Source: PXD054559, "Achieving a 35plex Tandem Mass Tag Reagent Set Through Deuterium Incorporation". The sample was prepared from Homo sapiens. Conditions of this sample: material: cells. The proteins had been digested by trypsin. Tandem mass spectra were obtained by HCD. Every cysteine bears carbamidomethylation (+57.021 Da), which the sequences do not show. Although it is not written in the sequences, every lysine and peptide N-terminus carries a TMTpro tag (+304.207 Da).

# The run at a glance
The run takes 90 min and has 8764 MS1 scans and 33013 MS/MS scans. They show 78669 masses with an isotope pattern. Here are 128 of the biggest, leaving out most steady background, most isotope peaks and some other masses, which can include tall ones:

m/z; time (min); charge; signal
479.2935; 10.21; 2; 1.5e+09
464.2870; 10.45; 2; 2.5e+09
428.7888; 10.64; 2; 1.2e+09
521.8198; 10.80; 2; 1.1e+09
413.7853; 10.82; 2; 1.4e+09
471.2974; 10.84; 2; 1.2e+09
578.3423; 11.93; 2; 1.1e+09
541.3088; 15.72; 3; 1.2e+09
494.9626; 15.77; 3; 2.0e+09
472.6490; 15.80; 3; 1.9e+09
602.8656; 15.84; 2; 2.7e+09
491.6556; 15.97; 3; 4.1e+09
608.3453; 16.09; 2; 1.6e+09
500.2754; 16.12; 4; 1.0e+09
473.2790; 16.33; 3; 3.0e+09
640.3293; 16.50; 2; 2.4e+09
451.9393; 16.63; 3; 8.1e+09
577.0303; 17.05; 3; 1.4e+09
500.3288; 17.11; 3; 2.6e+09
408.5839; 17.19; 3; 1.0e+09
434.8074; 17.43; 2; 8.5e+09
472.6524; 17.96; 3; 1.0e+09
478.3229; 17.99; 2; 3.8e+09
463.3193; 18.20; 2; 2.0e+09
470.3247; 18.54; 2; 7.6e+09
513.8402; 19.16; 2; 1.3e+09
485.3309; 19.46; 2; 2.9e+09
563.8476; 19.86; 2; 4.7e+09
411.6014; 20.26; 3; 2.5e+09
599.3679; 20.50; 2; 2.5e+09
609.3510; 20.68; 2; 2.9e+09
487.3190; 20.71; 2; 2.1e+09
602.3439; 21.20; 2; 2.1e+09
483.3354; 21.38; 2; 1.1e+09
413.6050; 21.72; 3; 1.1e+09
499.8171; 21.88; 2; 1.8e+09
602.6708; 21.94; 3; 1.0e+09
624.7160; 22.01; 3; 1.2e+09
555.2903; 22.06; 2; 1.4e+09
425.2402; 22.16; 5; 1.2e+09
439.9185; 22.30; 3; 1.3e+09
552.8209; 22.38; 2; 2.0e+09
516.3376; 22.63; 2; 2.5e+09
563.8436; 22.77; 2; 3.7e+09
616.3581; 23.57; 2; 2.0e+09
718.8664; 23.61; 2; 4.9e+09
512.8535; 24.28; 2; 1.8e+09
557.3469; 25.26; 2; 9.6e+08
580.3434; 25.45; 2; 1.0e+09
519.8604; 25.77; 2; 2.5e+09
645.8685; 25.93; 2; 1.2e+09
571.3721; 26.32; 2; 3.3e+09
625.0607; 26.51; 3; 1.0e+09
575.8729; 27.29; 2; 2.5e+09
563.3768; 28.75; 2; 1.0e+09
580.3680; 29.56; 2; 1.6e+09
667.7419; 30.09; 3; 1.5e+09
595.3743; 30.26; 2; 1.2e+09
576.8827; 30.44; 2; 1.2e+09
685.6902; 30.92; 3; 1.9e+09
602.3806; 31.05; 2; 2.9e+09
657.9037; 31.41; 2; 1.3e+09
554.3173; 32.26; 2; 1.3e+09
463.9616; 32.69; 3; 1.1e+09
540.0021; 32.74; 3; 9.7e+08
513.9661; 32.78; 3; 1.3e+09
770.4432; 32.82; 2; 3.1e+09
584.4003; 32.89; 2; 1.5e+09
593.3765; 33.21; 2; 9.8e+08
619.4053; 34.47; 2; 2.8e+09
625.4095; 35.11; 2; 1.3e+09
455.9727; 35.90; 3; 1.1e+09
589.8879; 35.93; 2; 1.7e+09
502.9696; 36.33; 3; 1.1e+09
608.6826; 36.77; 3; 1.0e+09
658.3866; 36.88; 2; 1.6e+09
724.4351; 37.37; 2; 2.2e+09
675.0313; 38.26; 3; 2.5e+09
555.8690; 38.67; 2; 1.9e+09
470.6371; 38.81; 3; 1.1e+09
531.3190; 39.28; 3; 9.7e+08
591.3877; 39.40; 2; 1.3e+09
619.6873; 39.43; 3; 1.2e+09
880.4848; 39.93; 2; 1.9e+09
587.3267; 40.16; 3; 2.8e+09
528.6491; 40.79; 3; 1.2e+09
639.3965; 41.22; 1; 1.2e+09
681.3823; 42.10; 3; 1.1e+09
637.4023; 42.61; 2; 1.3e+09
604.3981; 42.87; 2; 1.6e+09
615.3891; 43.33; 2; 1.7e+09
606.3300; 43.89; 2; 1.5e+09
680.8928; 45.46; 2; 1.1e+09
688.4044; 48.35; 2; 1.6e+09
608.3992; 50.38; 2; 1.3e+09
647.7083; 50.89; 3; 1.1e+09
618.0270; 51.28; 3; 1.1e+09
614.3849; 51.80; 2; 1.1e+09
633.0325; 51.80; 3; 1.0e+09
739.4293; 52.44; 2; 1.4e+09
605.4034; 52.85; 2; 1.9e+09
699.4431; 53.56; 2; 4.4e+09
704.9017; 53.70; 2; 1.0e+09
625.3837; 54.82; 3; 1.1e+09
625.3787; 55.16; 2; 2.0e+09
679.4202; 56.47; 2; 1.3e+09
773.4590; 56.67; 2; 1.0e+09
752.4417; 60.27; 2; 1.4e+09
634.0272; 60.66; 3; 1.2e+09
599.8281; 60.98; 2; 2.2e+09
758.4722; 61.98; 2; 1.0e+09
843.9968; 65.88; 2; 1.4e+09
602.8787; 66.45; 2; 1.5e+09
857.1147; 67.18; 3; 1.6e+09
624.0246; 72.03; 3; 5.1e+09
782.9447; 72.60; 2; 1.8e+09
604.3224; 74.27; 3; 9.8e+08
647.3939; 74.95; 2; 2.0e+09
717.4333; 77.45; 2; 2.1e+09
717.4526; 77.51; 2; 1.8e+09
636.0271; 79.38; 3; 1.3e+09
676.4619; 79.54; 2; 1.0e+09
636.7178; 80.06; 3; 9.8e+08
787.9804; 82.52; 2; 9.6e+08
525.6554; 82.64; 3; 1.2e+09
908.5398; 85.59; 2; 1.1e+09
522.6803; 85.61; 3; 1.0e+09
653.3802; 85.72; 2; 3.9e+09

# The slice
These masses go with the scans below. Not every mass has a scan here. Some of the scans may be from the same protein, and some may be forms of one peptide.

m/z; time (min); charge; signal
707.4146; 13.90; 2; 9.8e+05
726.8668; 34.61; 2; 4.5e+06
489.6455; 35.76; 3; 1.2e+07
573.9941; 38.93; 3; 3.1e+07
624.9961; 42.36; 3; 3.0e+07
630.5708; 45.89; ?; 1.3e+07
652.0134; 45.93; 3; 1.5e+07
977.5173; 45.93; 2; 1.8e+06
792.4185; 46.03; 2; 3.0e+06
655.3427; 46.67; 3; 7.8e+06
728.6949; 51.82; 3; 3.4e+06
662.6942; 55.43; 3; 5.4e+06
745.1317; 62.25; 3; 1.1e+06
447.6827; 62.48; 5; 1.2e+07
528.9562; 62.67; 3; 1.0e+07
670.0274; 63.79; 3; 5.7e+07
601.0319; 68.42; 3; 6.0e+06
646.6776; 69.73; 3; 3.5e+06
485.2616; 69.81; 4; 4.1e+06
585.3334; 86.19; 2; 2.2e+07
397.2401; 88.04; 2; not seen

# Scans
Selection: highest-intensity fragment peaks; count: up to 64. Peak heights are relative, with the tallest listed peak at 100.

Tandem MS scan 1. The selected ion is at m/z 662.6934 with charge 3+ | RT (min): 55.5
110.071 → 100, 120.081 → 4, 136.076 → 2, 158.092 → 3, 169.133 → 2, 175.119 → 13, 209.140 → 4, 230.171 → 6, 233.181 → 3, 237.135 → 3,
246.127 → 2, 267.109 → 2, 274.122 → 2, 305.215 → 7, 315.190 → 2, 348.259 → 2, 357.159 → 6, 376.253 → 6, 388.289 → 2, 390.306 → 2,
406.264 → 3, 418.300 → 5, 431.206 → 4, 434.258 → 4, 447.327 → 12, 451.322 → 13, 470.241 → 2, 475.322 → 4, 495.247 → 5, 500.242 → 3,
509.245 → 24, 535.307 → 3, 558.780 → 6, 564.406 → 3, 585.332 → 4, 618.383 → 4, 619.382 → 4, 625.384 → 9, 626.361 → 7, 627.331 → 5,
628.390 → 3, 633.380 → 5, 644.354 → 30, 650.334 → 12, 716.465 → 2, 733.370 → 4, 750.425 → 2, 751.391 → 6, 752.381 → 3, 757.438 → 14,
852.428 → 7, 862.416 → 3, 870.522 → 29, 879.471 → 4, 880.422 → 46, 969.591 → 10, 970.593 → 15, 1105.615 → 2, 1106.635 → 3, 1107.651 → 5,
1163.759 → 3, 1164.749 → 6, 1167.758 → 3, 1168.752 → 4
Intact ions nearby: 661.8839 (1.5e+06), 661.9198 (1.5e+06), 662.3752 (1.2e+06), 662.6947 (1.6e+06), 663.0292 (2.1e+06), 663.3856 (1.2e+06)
Peptide call: TEDTEHVIIPVCLR (confidence 99%)
Protein: Ubiquitin carboxyl-terminal hydrolase 15 (USP15, Q9Y4E8)
What each peak is:
| m/z | ion |
|---|---|
| 110.071 | immonium H |
| 158.092 | y1-17 |
| 175.119 | y1 |
| 209.140 | HV-28 internal |
| 237.135 | HV internal |
| 246.127 | CL-28 internal |
| 267.109 | EH internal |
| 274.122 | CL internal |
| 305.215 | cleaved tag |
| 357.159 | PVC internal |
| 406.264 | b1 |
| 431.206 | y3-17 |
| 470.241 | IPVC internal |
| 500.242 | b6-18^2 |
| 509.245 | b6^2 |
| 535.307 | b2 |
| 558.780 | b7^2 |
| 627.331 | y5-17 |
| 644.354 | y5 |
| 650.334 | b3 |
| 733.370 | b4-18 |
| 757.438 | y6 |
| 852.428 | a5 |
| 862.416 | b5-18 |
| 870.522 | y7 |
| 880.422 | b5 |
| 969.591 | y8 |

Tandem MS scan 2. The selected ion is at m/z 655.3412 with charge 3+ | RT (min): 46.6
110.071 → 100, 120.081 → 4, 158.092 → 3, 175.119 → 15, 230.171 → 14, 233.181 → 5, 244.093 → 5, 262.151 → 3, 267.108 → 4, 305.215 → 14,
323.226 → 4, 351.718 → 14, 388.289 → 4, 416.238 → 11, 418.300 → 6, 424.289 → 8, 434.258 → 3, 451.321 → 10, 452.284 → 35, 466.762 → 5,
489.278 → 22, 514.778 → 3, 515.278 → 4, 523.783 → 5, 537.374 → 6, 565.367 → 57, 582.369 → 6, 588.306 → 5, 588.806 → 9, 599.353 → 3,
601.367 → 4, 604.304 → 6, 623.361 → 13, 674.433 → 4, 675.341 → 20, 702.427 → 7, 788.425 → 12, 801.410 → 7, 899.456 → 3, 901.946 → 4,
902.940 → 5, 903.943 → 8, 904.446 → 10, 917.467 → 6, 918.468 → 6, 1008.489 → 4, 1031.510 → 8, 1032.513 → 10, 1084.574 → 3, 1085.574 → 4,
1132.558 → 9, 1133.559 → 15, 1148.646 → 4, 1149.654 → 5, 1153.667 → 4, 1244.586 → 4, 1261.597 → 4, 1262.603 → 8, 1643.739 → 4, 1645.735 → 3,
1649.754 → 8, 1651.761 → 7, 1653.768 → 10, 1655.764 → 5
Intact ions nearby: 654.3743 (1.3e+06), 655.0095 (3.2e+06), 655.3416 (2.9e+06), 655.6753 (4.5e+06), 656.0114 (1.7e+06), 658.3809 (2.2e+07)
Peptide call: FLHETNEIADQVSR picked at isotope +1 (confidence 80%); alternatively FLHETN(deam)EIADQVSR (confidence 10%)
Either deamidation, or the instrument picked a heavier isotope.
Protein: Intraflagellar transport protein 172 homolog (IFT172, Q9UG01)
What each peak is (best match):
| m/z | ion |
|---|---|
| 110.071 | immonium H |
| 120.081 | immonium F |
| 158.092 | y1-17 |
| 175.119 | y1 |
| 244.093 | NE internal |
| 262.151 | y2 |
| 267.108 | HE internal |
| 305.215 | cleaved tag |
| 351.718 | b3^2 |
| 416.238 | b4^2 |
| 424.289 | a1 |
| 452.284 | b1 |
| 466.762 | b5^2 |
| 489.278 | y4 |
| 514.778 | b6-18^2 |
| 515.278 | b6-18^2 iso1 |
| 523.783 | b6^2 |
| 537.374 | a2 |
| 565.367 | b2 |
| 588.306 | b7^2 |
| 588.806 | b7^2 iso1 |
| 604.304 | y5 |
| 674.433 | a3 |
| 675.341 | y6 |
| 702.427 | b3 |
| 788.425 | y7 |
| 899.456 | y8-18 |
| 917.467 | y8 |
| 918.468 | y8 iso1 |
| 1031.510 | y9 |
| 1032.513 | y9 iso1 |
| 1132.558 | y10 |
| 1133.559 | y10 iso1 |
| 1244.586 | y11-17 |
| 1261.597 | y11 |
| 1262.603 | y11 iso1 |

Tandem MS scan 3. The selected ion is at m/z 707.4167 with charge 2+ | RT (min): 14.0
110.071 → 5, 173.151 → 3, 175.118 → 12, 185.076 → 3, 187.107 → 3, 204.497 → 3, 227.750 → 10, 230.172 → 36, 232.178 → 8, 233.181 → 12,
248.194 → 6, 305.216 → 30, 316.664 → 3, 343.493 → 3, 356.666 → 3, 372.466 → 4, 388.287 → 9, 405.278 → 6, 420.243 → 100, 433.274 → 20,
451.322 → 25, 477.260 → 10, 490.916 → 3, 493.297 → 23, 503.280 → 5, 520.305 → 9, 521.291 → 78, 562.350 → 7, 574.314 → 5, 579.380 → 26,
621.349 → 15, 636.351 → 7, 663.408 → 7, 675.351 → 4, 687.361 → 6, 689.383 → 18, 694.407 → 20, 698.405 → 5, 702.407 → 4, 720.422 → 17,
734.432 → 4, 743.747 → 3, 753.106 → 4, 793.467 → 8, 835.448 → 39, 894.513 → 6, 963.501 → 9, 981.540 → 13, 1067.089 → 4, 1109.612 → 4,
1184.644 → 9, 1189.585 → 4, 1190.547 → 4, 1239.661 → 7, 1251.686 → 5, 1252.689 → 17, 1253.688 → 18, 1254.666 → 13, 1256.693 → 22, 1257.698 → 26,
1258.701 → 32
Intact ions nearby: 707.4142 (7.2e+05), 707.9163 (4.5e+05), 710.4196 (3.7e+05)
Peptide call: QSTVDQK (confidence 99%)
Protein: Isoform 6 of Mitogen-activated protein kinase kinase kinase kinase 4 (MAP4K4, O95819-6)
What each peak is:
| m/z | ion |
|---|---|
| 305.216 | cleaved tag |
| 405.278 | a1 |
| 433.274 | b1 |
| 451.322 | y1 |
| 503.280 | b2-17 |
| 520.305 | b2 |
| 562.350 | y2-17 |
| 579.380 | y2 |
| 621.349 | b3 |
| 694.407 | y3 |
| 698.405 | p-18^2 |
| 702.407 | b4-18 |
| 720.422 | b4 |
| 793.467 | y4 |
| 835.448 | b5 |
| 894.513 | y5 |
| 963.501 | b6 |
| 981.540 | y6 |

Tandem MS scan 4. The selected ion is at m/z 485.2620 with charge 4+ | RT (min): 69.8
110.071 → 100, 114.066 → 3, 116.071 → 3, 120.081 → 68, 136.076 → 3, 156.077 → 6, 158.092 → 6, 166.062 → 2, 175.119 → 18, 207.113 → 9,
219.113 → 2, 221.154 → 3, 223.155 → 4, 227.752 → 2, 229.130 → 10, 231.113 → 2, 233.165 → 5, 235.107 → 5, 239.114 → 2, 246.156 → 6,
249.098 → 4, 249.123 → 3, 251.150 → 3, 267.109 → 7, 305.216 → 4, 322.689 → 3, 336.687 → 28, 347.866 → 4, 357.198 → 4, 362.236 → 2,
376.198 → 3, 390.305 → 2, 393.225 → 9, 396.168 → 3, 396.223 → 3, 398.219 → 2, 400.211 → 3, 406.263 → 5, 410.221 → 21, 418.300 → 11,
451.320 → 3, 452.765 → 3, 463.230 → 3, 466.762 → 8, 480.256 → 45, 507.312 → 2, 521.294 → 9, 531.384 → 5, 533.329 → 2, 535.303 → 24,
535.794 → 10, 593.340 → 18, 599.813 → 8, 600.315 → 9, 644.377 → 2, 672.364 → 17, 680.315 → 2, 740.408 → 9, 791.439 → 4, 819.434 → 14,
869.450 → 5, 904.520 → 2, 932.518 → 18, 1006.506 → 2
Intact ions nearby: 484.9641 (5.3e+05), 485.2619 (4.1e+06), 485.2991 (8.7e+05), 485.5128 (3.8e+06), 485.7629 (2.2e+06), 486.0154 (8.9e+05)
Peptide call: TEHFIHEFISFAR (confidence 99%)
Protein: E3 ubiquitin-protein ligase Topors (TOPORS, Q9NS56)
What each peak is:
| m/z | ion |
|---|---|
| 110.071 | immonium H |
| 120.081 | immonium F |
| 158.092 | y1-17 |
| 175.119 | y1 |
| 207.113 | SF-28 internal |
| 219.113 | FA internal |
| 223.155 | IH-28 internal |
| 229.130 | y2-17 |
| 235.107 | SF internal |
| 239.114 | EH-28 internal |
| 246.156 | y2 |
| 249.098 | EH-18 internal |
| 251.150 | IH internal |
| 267.109 | EH internal |
| 305.216 | cleaved tag |
| 336.687 | b3^2 |
| 357.198 | b6^3 |
| 376.198 | y3-17 |
| 393.225 | y3 |
| 398.219 | HFI internal |
| 400.211 | b7^3 |
| 406.263 | b1 |
| 410.221 | b4^2 |
| 463.230 | y4-17 |
| 466.762 | b5^2 |
| 480.256 | y4 |
| 507.312 | a2 |
| 535.303 | b2 |
| 593.340 | y5 |
| 599.813 | b7^2 |
| 600.315 | b7^2 iso1 |
| 644.377 | a3 |
| 672.364 | b3 |
| 740.408 | y6 |
| 791.439 | a4 |
| 819.434 | b4 |
| 869.450 | y7 |
| 904.520 | a5 |
| 932.518 | b5 |
| 1006.506 | y8 |

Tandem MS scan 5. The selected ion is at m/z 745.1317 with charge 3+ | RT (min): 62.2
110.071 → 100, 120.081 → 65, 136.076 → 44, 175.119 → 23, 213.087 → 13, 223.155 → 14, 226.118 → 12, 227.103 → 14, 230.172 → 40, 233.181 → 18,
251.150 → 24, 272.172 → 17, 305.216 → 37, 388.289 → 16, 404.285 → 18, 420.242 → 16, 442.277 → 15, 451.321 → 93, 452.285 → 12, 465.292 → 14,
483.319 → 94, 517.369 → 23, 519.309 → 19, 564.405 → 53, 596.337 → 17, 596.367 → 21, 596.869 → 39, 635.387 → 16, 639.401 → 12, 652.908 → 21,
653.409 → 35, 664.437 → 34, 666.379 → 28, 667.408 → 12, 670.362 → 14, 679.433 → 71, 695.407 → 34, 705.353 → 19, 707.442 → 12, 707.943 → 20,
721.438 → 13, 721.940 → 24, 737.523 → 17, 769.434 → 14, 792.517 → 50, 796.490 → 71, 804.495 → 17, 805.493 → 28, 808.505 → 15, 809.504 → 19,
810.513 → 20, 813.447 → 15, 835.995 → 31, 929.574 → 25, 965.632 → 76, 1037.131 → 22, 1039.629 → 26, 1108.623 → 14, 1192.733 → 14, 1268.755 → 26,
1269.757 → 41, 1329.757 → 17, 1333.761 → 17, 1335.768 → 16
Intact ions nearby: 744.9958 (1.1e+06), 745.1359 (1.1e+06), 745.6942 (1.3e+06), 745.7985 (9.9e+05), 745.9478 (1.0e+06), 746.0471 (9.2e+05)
Peptide call: KLDPELHLDIK (confidence 99%)
Protein: Interleukin enhancer-binding factor 2 (ILF2, Q12905)
What each peak is:
| m/z | ion |
|---|---|
| 110.071 | immonium H |
| 305.216 | cleaved tag |
| 451.321 | y1 |
| 465.292 | y5^2 |
| 483.319 | b3^2 |
| 564.405 | y2 |
| 596.367 | b5^2 |
| 652.908 | b6^2 |
| 679.433 | y3 |
| 721.438 | b7^2 |
| 737.523 | b1 |
| 792.517 | y4 |
| 929.574 | y5 |
| 965.632 | b3 |
| 1268.755 | y8 |

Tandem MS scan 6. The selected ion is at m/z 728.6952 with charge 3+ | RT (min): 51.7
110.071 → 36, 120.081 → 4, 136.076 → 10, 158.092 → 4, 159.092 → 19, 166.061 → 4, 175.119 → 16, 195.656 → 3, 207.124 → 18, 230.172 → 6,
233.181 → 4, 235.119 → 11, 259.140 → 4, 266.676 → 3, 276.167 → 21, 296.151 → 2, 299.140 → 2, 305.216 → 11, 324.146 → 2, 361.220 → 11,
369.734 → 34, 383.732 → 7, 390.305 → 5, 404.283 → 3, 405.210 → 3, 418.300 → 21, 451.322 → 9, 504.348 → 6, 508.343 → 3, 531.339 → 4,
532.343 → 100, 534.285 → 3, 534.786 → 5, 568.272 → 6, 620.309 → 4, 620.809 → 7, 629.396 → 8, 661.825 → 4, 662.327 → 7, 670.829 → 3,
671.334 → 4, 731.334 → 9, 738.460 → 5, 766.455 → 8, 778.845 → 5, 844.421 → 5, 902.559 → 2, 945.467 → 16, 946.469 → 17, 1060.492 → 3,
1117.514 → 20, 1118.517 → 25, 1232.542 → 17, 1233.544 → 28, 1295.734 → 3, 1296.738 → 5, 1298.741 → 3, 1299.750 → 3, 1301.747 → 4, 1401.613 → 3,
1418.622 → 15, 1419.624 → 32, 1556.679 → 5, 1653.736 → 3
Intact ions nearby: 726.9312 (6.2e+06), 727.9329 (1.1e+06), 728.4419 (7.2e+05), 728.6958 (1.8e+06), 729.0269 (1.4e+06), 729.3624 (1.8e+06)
Peptide call: LNPHWDGDTIYYETR (confidence 99%)
Protein: Peroxidasin homolog (PXDN, Q92626)
What each peak is:
| m/z | ion |
|---|---|
| 110.071 | immonium H |
| 136.076 | immonium Y |
| 158.092 | y1-17 |
| 159.092 | immonium W |
| 175.119 | y1 |
| 207.124 | PH-28 internal |
| 235.119 | PH internal |
| 259.140 | y2-17 |
| 276.167 | y2 |
| 296.151 | HW-28 internal |
| 305.216 | cleaved tag |
| 324.146 | HW internal |
| 383.732 | b4^2 |
| 390.305 | a1 |
| 405.210 | y3 |
| 418.300 | b1 |
| 504.348 | a2 |
| 532.343 | b2 |
| 534.285 | b6^2 |
| 568.272 | y4 |
| 620.309 | b8^2 |
| 629.396 | b3 |
| 661.825 | b9-18^2 |
| 662.327 | b9-17^2 |
| 670.829 | b9^2 |
| 671.334 | b9^2 iso1 |
| 731.334 | y5 |
| 738.460 | a4 |
| 766.455 | b4 |
| 844.421 | y6 |
| 945.467 | y7 |
| 946.469 | y7 iso1 |
| 1060.492 | y8 |
| 1117.514 | y9 |
| 1118.517 | y9 iso1 |
| 1232.542 | y10 |
| 1401.613 | y11-17 |
| 1418.622 | y11 |

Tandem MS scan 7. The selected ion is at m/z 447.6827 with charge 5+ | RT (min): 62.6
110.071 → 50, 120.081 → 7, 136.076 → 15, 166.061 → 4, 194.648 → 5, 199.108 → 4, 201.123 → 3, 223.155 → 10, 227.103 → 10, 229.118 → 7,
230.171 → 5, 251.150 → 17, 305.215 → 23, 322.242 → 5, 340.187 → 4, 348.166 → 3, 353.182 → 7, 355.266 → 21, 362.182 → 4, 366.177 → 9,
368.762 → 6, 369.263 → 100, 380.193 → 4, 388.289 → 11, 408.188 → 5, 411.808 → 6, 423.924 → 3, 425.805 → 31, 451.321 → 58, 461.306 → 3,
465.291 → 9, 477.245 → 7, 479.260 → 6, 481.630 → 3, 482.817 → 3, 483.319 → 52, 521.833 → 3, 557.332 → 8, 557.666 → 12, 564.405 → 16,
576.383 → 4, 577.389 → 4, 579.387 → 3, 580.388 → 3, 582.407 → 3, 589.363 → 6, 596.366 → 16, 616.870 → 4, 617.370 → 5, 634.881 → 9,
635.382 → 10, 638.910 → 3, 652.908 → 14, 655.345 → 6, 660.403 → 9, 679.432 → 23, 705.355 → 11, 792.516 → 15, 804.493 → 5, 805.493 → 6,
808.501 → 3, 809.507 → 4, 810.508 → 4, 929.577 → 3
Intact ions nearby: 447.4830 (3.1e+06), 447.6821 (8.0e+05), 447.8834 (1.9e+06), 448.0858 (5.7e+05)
Peptide call: KLDPELHLDIK picked at isotope +1 (confidence 99%)
Protein: Interleukin enhancer-binding factor 2 (ILF2, Q12905)
What each peak is:
| m/z | ion |
|---|---|
| 110.071 | immonium H |
| 199.108 | PE-28 internal |
| 201.123 | LD-28 internal |
| 223.155 | LH-28 internal |
| 227.103 | PE internal |
| 229.118 | LD internal |
| 251.150 | LH internal |
| 305.215 | cleaved tag |
| 340.187 | PEL internal |
| 362.182 | ELH-18 internal |
| 366.177 | HLD internal |
| 369.263 | b1^2 |
| 380.193 | ELH internal |
| 425.805 | b2^2 |
| 451.321 | y1 |
| 465.291 | y5^2 |
| 477.245 | PELH internal |
| 479.260 | LHLD internal |
| 483.319 | b3^2 |
| 521.833 | y6^2 |
| 557.332 | b9^3 |
| 557.666 | b9^3 iso1 |
| 564.405 | y2 |
| 596.366 | b5^2 |
| 634.881 | y8^2 |
| 635.382 | y8^2 iso1 |
| 652.908 | b6^2 |
| 679.432 | y3 |
| 705.355 | PELHLD internal |
| 792.516 | y4 |
| 929.577 | y5 |

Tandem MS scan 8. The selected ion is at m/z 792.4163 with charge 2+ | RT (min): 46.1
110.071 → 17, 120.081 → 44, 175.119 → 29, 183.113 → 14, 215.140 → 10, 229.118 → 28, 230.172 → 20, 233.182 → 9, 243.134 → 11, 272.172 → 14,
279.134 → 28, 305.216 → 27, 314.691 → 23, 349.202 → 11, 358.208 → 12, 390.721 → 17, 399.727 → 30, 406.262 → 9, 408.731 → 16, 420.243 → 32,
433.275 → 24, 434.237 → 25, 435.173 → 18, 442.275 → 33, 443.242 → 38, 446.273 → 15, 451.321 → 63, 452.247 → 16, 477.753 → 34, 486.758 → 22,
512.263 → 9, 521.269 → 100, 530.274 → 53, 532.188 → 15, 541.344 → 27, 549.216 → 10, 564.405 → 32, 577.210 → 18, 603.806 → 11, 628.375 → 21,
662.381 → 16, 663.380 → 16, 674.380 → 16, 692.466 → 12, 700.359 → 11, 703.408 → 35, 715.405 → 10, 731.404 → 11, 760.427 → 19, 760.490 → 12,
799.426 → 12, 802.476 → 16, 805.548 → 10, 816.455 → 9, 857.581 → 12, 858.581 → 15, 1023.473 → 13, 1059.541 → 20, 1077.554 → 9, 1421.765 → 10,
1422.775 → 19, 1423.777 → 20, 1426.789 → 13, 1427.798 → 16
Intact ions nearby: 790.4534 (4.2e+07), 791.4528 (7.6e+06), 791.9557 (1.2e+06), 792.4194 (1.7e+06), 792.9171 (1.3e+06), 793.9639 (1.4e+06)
Peptide call: HVSSTSSSFLEV (confidence 99%)
Protein: Calcium-transporting ATPase type 2C member 1 (ATP2C1, P98194)
What each peak is:
| m/z | ion |
|---|---|
| 110.071 | immonium H |
| 120.081 | immonium F |
| 229.118 | y2-18 |
| 305.216 | cleaved tag |
| 442.275 | b1 |
| 443.242 | b6-18^2 |
| 452.247 | b6^2 |
| 486.758 | b7-18^2 |
| 530.274 | b8-18^2 |
| 541.344 | b2 |
| 603.806 | b9-18^2 |
| 628.375 | b3 |
| 715.405 | b4 |
| 816.455 | b5 |
| 1059.541 | b8-18 |
| 1077.554 | b8 |

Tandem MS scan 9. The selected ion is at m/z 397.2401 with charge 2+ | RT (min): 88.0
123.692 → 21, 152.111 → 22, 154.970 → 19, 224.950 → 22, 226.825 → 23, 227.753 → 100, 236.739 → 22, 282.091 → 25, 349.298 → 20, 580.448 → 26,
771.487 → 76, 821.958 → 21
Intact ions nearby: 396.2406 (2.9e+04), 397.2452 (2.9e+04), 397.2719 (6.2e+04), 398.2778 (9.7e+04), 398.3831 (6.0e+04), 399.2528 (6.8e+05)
Peptide call: unknown

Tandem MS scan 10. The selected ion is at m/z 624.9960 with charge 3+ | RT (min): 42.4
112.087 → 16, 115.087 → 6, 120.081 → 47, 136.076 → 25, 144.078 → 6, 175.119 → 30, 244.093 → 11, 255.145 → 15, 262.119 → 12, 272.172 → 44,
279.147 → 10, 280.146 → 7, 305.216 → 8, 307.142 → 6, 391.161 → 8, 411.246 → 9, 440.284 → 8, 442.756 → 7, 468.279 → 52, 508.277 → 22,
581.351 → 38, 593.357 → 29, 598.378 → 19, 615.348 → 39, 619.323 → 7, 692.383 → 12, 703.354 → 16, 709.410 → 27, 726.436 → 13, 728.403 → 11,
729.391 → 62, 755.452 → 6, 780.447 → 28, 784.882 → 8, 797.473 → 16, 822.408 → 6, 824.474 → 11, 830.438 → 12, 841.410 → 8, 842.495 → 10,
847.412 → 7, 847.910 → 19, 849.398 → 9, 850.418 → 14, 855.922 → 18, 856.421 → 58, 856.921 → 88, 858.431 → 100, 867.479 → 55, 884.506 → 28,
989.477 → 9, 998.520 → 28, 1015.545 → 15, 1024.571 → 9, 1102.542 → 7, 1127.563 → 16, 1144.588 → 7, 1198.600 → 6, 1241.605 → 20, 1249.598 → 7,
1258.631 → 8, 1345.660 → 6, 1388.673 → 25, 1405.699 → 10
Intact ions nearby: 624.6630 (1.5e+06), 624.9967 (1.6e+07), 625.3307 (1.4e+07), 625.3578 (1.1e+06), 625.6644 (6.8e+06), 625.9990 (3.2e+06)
Peptide call: YFNEMSAQGLRPR (confidence 99%)
Protein: Coiled-coil domain-containing protein 6 (CCDC6, Q16204)
What each peak is:
| m/z | ion |
|---|---|
| 112.087 | immonium R-17 |
| 120.081 | immonium F |
| 136.076 | immonium Y |
| 175.119 | y1 |
| 244.093 | NE internal |
| 255.145 | y2-17 |
| 262.119 | FN internal |
| 272.172 | y2 |
| 305.216 | cleaved tag |
| 391.161 | FNE internal |
| 411.246 | y3-17 |
| 440.284 | a1 |
| 442.756 | y8^2 |
| 468.279 | b1 |
| 508.277 | y9^2 |
| 581.351 | y5-17 |
| 598.378 | y5 |
| 615.348 | b2 |
| 619.323 | p-17^3 |
| 703.354 | y12^2 |
| 709.410 | y6-17 |
| 726.436 | y6 |
| 729.391 | b3 |
| 780.447 | y7-17 |
| 797.473 | y7 |
| 830.438 | a4 |
| 841.410 | b4-17 |
| 858.431 | b4 |
| 867.479 | y8-17 |
| 884.506 | y8 |
| 989.477 | b5 |
| 998.520 | y9-17 |
| 1015.545 | y9 |
| 1127.563 | y10-17 |
| 1144.588 | y10 |
| 1241.605 | y11-17 |
| 1258.631 | y11 |
| 1388.673 | y12-17 |
| 1405.699 | y12 |

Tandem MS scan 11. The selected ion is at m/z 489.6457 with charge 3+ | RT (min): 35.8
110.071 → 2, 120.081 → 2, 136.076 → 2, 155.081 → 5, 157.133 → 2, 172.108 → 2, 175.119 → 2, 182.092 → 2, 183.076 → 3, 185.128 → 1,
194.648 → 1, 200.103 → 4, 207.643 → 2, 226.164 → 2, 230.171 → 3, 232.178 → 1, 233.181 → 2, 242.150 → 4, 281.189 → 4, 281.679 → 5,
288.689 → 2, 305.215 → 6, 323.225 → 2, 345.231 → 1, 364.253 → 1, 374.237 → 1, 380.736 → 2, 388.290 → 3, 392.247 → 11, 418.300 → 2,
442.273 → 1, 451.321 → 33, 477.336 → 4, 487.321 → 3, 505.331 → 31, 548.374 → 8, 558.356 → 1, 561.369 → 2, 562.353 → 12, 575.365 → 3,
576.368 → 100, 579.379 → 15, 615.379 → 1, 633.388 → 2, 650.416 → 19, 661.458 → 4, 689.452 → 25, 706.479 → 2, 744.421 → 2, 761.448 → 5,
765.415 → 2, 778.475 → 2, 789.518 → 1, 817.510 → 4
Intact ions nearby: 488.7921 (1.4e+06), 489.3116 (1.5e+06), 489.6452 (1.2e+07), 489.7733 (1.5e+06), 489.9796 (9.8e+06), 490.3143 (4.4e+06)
Peptide call: SLALQAQK (confidence 99%)
Protein: Tumor necrosis factor alpha-induced protein 8-like protein 1 (TNFAIP8L1, Q8WVP5) (or a close relative)
What each peak is:
| m/z | ion |
|---|---|
| 157.133 | LA-28 internal |
| 172.108 | QA-28 internal |
| 185.128 | LA internal |
| 200.103 | QA internal |
| 226.164 | y1^2 |
| 242.150 | LQ internal |
| 281.679 | y2-17^2 |
| 305.215 | cleaved tag |
| 364.253 | a1 |
| 392.247 | b1 |
| 451.321 | y1 |
| 477.336 | a2 |
| 487.321 | b2-18 |
| 505.331 | b2 |
| 548.374 | a3 |
| 558.356 | b3-18 |
| 561.369 | y2-18 |
| 562.353 | y2-17 |
| 576.368 | b3 |
| 579.379 | y2 |
| 633.388 | y3-17 |
| 650.416 | y3 |
| 661.458 | a4 |
| 689.452 | b4 |
| 761.448 | y4-17 |
| 778.475 | y4 |
| 789.518 | a5 |
| 817.510 | b5 |

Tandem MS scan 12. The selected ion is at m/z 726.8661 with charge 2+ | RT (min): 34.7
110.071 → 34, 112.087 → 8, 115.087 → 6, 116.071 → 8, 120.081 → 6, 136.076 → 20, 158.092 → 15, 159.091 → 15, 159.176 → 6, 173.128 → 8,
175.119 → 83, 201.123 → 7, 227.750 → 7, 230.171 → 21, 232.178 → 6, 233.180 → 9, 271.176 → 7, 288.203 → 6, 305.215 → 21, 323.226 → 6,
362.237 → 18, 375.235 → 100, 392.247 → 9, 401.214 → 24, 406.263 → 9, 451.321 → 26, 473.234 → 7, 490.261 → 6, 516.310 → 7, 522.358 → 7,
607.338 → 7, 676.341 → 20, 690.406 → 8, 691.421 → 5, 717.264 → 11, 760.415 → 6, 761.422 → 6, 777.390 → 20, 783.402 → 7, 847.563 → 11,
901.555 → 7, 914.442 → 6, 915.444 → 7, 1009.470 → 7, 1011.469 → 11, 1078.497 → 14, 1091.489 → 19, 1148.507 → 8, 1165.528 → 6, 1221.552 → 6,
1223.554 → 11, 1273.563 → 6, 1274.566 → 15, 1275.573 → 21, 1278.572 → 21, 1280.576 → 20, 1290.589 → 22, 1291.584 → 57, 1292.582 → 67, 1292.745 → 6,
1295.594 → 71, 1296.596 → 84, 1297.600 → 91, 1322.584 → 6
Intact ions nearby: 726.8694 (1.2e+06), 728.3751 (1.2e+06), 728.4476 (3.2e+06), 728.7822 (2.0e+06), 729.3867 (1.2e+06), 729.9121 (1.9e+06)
Peptide call: GPGCTWDSLR (confidence 99%)
Protein: RISC-loading complex subunit TARBP2 (TARBP2, Q15633)
What each peak is:
| m/z | ion |
|---|---|
| 112.087 | immonium R-17 |
| 158.092 | y1-17 |
| 159.091 | immonium W |
| 175.119 | y1 |
| 271.176 | y2-17 |
| 288.203 | y2 |
| 305.215 | cleaved tag |
| 362.237 | b1 |
| 375.235 | y3 |
| 473.234 | y4-17 |
| 490.261 | y4 |
| 516.310 | b3 |
| 676.341 | b4 |
| 717.264 | PGCTWD internal |
| 777.390 | b5 |
| 1078.497 | b7 |
| 1091.489 | y9 |
| 1165.528 | b8 |

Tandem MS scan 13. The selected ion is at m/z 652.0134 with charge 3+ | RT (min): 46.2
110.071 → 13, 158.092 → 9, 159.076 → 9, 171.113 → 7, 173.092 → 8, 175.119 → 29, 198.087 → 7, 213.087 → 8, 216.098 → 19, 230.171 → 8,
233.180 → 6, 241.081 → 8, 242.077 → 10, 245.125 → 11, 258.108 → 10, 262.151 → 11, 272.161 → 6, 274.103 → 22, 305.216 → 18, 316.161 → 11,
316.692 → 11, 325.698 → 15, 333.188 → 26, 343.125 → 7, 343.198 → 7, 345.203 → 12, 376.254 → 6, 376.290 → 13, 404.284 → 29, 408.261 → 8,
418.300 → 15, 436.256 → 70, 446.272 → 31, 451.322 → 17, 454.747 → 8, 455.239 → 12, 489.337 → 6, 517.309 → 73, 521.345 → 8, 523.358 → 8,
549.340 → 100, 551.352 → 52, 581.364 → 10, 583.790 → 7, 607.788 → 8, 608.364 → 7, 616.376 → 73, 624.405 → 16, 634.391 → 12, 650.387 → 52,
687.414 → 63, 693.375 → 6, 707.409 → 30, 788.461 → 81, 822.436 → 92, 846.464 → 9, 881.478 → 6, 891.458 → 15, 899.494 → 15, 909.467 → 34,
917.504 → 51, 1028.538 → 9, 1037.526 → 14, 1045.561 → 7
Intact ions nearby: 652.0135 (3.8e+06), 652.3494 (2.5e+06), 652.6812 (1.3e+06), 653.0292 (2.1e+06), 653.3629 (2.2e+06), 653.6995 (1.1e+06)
Peptide call: MITGDSQETAVAIASR (confidence 99%)
Protein: Calcium-transporting ATPase type 2C member 1 (ATP2C1, P98194)
What each peak is:
| m/z | ion |
|---|---|
| 158.092 | y1-17 |
| 159.076 | TG internal |
| 171.113 | AV internal |
| 173.092 | TA internal |
| 175.119 | y1 |
| 198.087 | SQ-18 internal |
| 216.098 | SQ internal |
| 245.125 | y2-17 |
| 258.108 | QE internal |
| 262.151 | y2 |
| 272.161 | ITG internal |
| 274.103 | TGD internal |
| 305.216 | cleaved tag |
| 316.161 | y3-17 |
| 333.188 | y3 |
| 343.198 | TAVA internal |
| 408.261 | a1 |
| 436.256 | b1 |
| 446.272 | y4 |
| 517.309 | y5 |
| 521.345 | a2 |
| 549.340 | b2 |
| 616.376 | y6 |
| 650.387 | b3 |
| 687.414 | y7 |
| 707.409 | b4 |
| 788.461 | y8 |
| 822.436 | b5 |
| 891.458 | b6-18 |
| 899.494 | y9-18 |
| 909.467 | b6 |
| 917.504 | y9 |
| 1028.538 | y10-17 |
| 1037.526 | b7 |
| 1045.561 | y10 |

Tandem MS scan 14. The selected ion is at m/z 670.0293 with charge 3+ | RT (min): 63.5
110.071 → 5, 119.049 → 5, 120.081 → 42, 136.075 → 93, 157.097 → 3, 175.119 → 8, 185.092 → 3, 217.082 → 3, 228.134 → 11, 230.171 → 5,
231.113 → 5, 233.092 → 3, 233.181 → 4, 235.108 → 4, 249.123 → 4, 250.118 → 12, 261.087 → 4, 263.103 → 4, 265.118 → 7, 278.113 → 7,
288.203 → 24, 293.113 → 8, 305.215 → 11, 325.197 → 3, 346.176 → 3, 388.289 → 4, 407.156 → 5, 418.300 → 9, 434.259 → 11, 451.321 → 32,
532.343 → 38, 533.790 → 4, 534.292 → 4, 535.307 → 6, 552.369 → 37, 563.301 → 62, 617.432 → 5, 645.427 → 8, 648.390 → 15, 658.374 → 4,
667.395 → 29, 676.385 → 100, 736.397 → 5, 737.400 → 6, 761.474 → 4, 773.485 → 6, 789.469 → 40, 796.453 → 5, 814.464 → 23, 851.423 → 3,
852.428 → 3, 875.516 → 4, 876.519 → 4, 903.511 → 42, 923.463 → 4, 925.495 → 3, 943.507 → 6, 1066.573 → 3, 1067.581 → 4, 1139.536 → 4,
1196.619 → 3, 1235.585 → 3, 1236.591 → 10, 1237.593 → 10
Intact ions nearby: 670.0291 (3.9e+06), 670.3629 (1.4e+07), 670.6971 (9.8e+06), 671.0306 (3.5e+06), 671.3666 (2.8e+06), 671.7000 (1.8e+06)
Peptide call: LNIQPSEADYAVDIR (confidence 99%)
Protein: UDP-glucose:glycoprotein glucosyltransferase 1 (UGGT1, Q9NYU2)
What each peak is:
| m/z | ion |
|---|---|
| 136.075 | immonium Y |
| 175.119 | y1 |
| 288.203 | y2 |
| 305.215 | cleaved tag |
| 418.300 | b1 |
| 532.343 | b2 |
| 617.432 | a3 |
| 645.427 | b3 |
| 736.397 | y6 |
| 773.485 | b4 |
| 851.423 | y7 |
| 852.428 | y7 iso1 |
| 1235.585 | y11 |

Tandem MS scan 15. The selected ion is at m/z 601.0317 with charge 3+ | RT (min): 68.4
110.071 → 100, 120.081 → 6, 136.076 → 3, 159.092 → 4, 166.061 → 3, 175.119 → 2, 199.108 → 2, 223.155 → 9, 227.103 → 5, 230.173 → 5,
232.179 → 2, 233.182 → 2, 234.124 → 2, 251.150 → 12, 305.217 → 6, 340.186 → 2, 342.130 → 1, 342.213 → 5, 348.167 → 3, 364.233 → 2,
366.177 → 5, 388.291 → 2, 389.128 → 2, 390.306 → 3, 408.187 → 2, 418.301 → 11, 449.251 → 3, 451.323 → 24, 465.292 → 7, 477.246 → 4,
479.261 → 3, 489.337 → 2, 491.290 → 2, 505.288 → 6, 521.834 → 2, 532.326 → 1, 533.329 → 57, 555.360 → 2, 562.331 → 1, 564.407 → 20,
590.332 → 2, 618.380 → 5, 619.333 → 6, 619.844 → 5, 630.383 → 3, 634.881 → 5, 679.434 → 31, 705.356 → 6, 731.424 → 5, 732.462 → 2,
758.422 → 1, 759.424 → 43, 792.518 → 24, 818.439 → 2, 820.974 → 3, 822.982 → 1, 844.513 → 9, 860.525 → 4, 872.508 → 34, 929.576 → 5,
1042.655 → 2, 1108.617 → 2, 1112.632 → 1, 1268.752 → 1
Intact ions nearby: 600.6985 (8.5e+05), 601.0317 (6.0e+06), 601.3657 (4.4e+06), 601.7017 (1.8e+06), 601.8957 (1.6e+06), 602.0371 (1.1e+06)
Relative to scan 5, this peptide measures about 432.30 Da lighter. Recurring here: that scan's y1, y2, y3, y4, y5, y5^2 and y8. Moved by the same mass, divided by the ion's charge: scan 5's b3 to 533.329 (b2 here), b7^2 to 505.288 (b6^2 here).
Peptide call: LDPELHLDIK (confidence 99%)
Protein: Interleukin enhancer-binding factor 2 (ILF2, Q12905)
What each peak is:
| m/z | ion |
|---|---|
| 110.071 | immonium H |
| 199.108 | PE-28 internal |
| 223.155 | LH-28 internal |
| 227.103 | PE internal |
| 251.150 | LH internal |
| 305.217 | cleaved tag |
| 340.186 | PEL internal |
| 342.130 | DPE internal |
| 364.233 | LHL internal |
| 366.177 | HLD internal |
| 390.306 | a1 |
| 418.301 | b1 |
| 451.323 | y1 |
| 465.292 | y5^2 |
| 477.246 | PELH internal |
| 479.261 | LHLD internal |
| 505.288 | b6^2 |
| 521.834 | y6^2 |
| 533.329 | b2 |
| 564.407 | y2 |
| 590.332 | PELHL internal |
| 630.383 | b3 |
| 634.881 | y8^2 |
| 679.434 | y3 |
| 705.356 | PELHLD internal |
| 731.424 | a4 |
| 759.424 | b4 |
| 792.518 | y4 |
| 844.513 | a5 |
| 872.508 | b5 |
| 929.576 | y5 |
| 1042.655 | y6 |
| 1268.752 | y8 |

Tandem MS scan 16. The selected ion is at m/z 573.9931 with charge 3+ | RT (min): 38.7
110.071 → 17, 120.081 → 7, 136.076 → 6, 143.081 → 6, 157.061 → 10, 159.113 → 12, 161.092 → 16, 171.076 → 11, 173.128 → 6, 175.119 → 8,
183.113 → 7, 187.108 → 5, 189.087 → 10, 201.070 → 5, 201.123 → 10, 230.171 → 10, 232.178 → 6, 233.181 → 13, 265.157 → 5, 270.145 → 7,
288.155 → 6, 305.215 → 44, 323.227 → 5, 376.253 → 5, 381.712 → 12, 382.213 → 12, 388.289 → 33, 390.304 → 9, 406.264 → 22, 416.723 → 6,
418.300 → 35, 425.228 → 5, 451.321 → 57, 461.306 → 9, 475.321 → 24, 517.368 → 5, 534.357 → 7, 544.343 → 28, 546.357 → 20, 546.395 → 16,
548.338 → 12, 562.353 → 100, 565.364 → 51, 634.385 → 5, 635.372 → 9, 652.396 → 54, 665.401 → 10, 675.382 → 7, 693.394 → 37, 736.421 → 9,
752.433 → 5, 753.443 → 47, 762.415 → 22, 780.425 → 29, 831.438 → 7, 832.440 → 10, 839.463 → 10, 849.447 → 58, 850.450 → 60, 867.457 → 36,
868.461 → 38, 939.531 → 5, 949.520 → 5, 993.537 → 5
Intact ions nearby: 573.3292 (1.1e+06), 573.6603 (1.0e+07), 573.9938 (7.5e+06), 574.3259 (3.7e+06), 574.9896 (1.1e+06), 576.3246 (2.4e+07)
Peptide call: IGSMSSVTSNK picked at isotope +1 (confidence 99%)
Protein: Protein ITPRID2 (ITPRID2, P28290)
What each peak is:
| m/z | ion |
|---|---|
| 159.113 | SV-28 internal |
| 161.092 | TS-28 internal |
| 171.076 | TS-18 internal |
| 173.128 | VT-28 internal |
| 183.113 | VT-18 internal |
| 187.108 | SV internal |
| 189.087 | TS internal |
| 201.123 | VT internal |
| 270.145 | SVT-18 internal |
| 288.155 | SVT internal |
| 305.215 | cleaved tag |
| 390.304 | a1 |
| 418.300 | b1 |
| 451.321 | y1 |
| 475.321 | b2 |
| 534.357 | a3 |
| 544.343 | b3-18 |
| 548.338 | y2-17 |
| 562.353 | b3 |
| 565.364 | y2 |
| 634.385 | y3-18 |
| 635.372 | y3-17 |
| 652.396 | y3 |
| 665.401 | a4 |
| 675.382 | b4-18 |
| 693.394 | b4 |
| 736.421 | y4-17 |
| 752.433 | a5 |
| 753.443 | y4 |
| 762.415 | b5-18 |
| 780.425 | b5 |
| 839.463 | a6 |
| 849.447 | b6-18 |
| 850.450 | b6-18 iso1 |
| 867.457 | b6 |
| 868.461 | b6 iso1 |

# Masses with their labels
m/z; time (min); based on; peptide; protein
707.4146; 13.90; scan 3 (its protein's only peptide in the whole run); QSTVDQK; MAP4K4 (rests on one peptide)
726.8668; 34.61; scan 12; GPGCTWDSLR; TARBP2
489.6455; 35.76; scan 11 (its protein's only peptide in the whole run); SLALQAQK; TNFAIP8L1 (or a close relative) (rests on one peptide)
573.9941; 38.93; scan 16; IGSMSSVTSNK picked at isotope +1; ITPRID2
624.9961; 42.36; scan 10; YFNEMSAQGLRPR; CCDC6
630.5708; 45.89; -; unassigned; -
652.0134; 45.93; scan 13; MITGDSQETAVAIASR; ATP2C1
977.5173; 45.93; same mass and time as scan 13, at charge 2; MITGDSQETAVAIASR; ATP2C1
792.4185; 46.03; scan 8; HVSSTSSSFLEV; ATP2C1
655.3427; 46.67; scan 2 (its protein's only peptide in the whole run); FLHETNEIADQVSR picked at isotope +1 (uncertain); IFT172 (rests on one peptide)
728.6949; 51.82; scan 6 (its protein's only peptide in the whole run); LNPHWDGDTIYYETR; PXDN (rests on one peptide)
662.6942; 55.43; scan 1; TEDTEHVIIPVCLR; USP15
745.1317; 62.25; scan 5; KLDPELHLDIK; ILF2
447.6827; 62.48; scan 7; KLDPELHLDIK picked at isotope +1; ILF2
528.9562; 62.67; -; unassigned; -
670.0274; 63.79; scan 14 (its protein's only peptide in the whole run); LNIQPSEADYAVDIR; UGGT1 (rests on one peptide)
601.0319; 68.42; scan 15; LDPELHLDIK; ILF2
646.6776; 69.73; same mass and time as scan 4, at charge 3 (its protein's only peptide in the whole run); TEHFIHEFISFAR; TOPORS (rests on one peptide)
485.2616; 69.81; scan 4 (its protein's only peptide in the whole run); TEHFIHEFISFAR; TOPORS (rests on one peptide)
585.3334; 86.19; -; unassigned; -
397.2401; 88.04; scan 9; unassigned; -

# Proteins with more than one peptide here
- Scans 5, 7 and 15: 2 peptides of Interleukin enhancer-binding factor 2 (ILF2, Q12905). These scans cover residues 186-196 of its 390 residues.
- Scans 8 and 13: 2 peptides of Calcium-transporting ATPase type 2C member 1 (ATP2C1, P98194). These scans cover residues 568-583 and 908-919 of its 919 residues.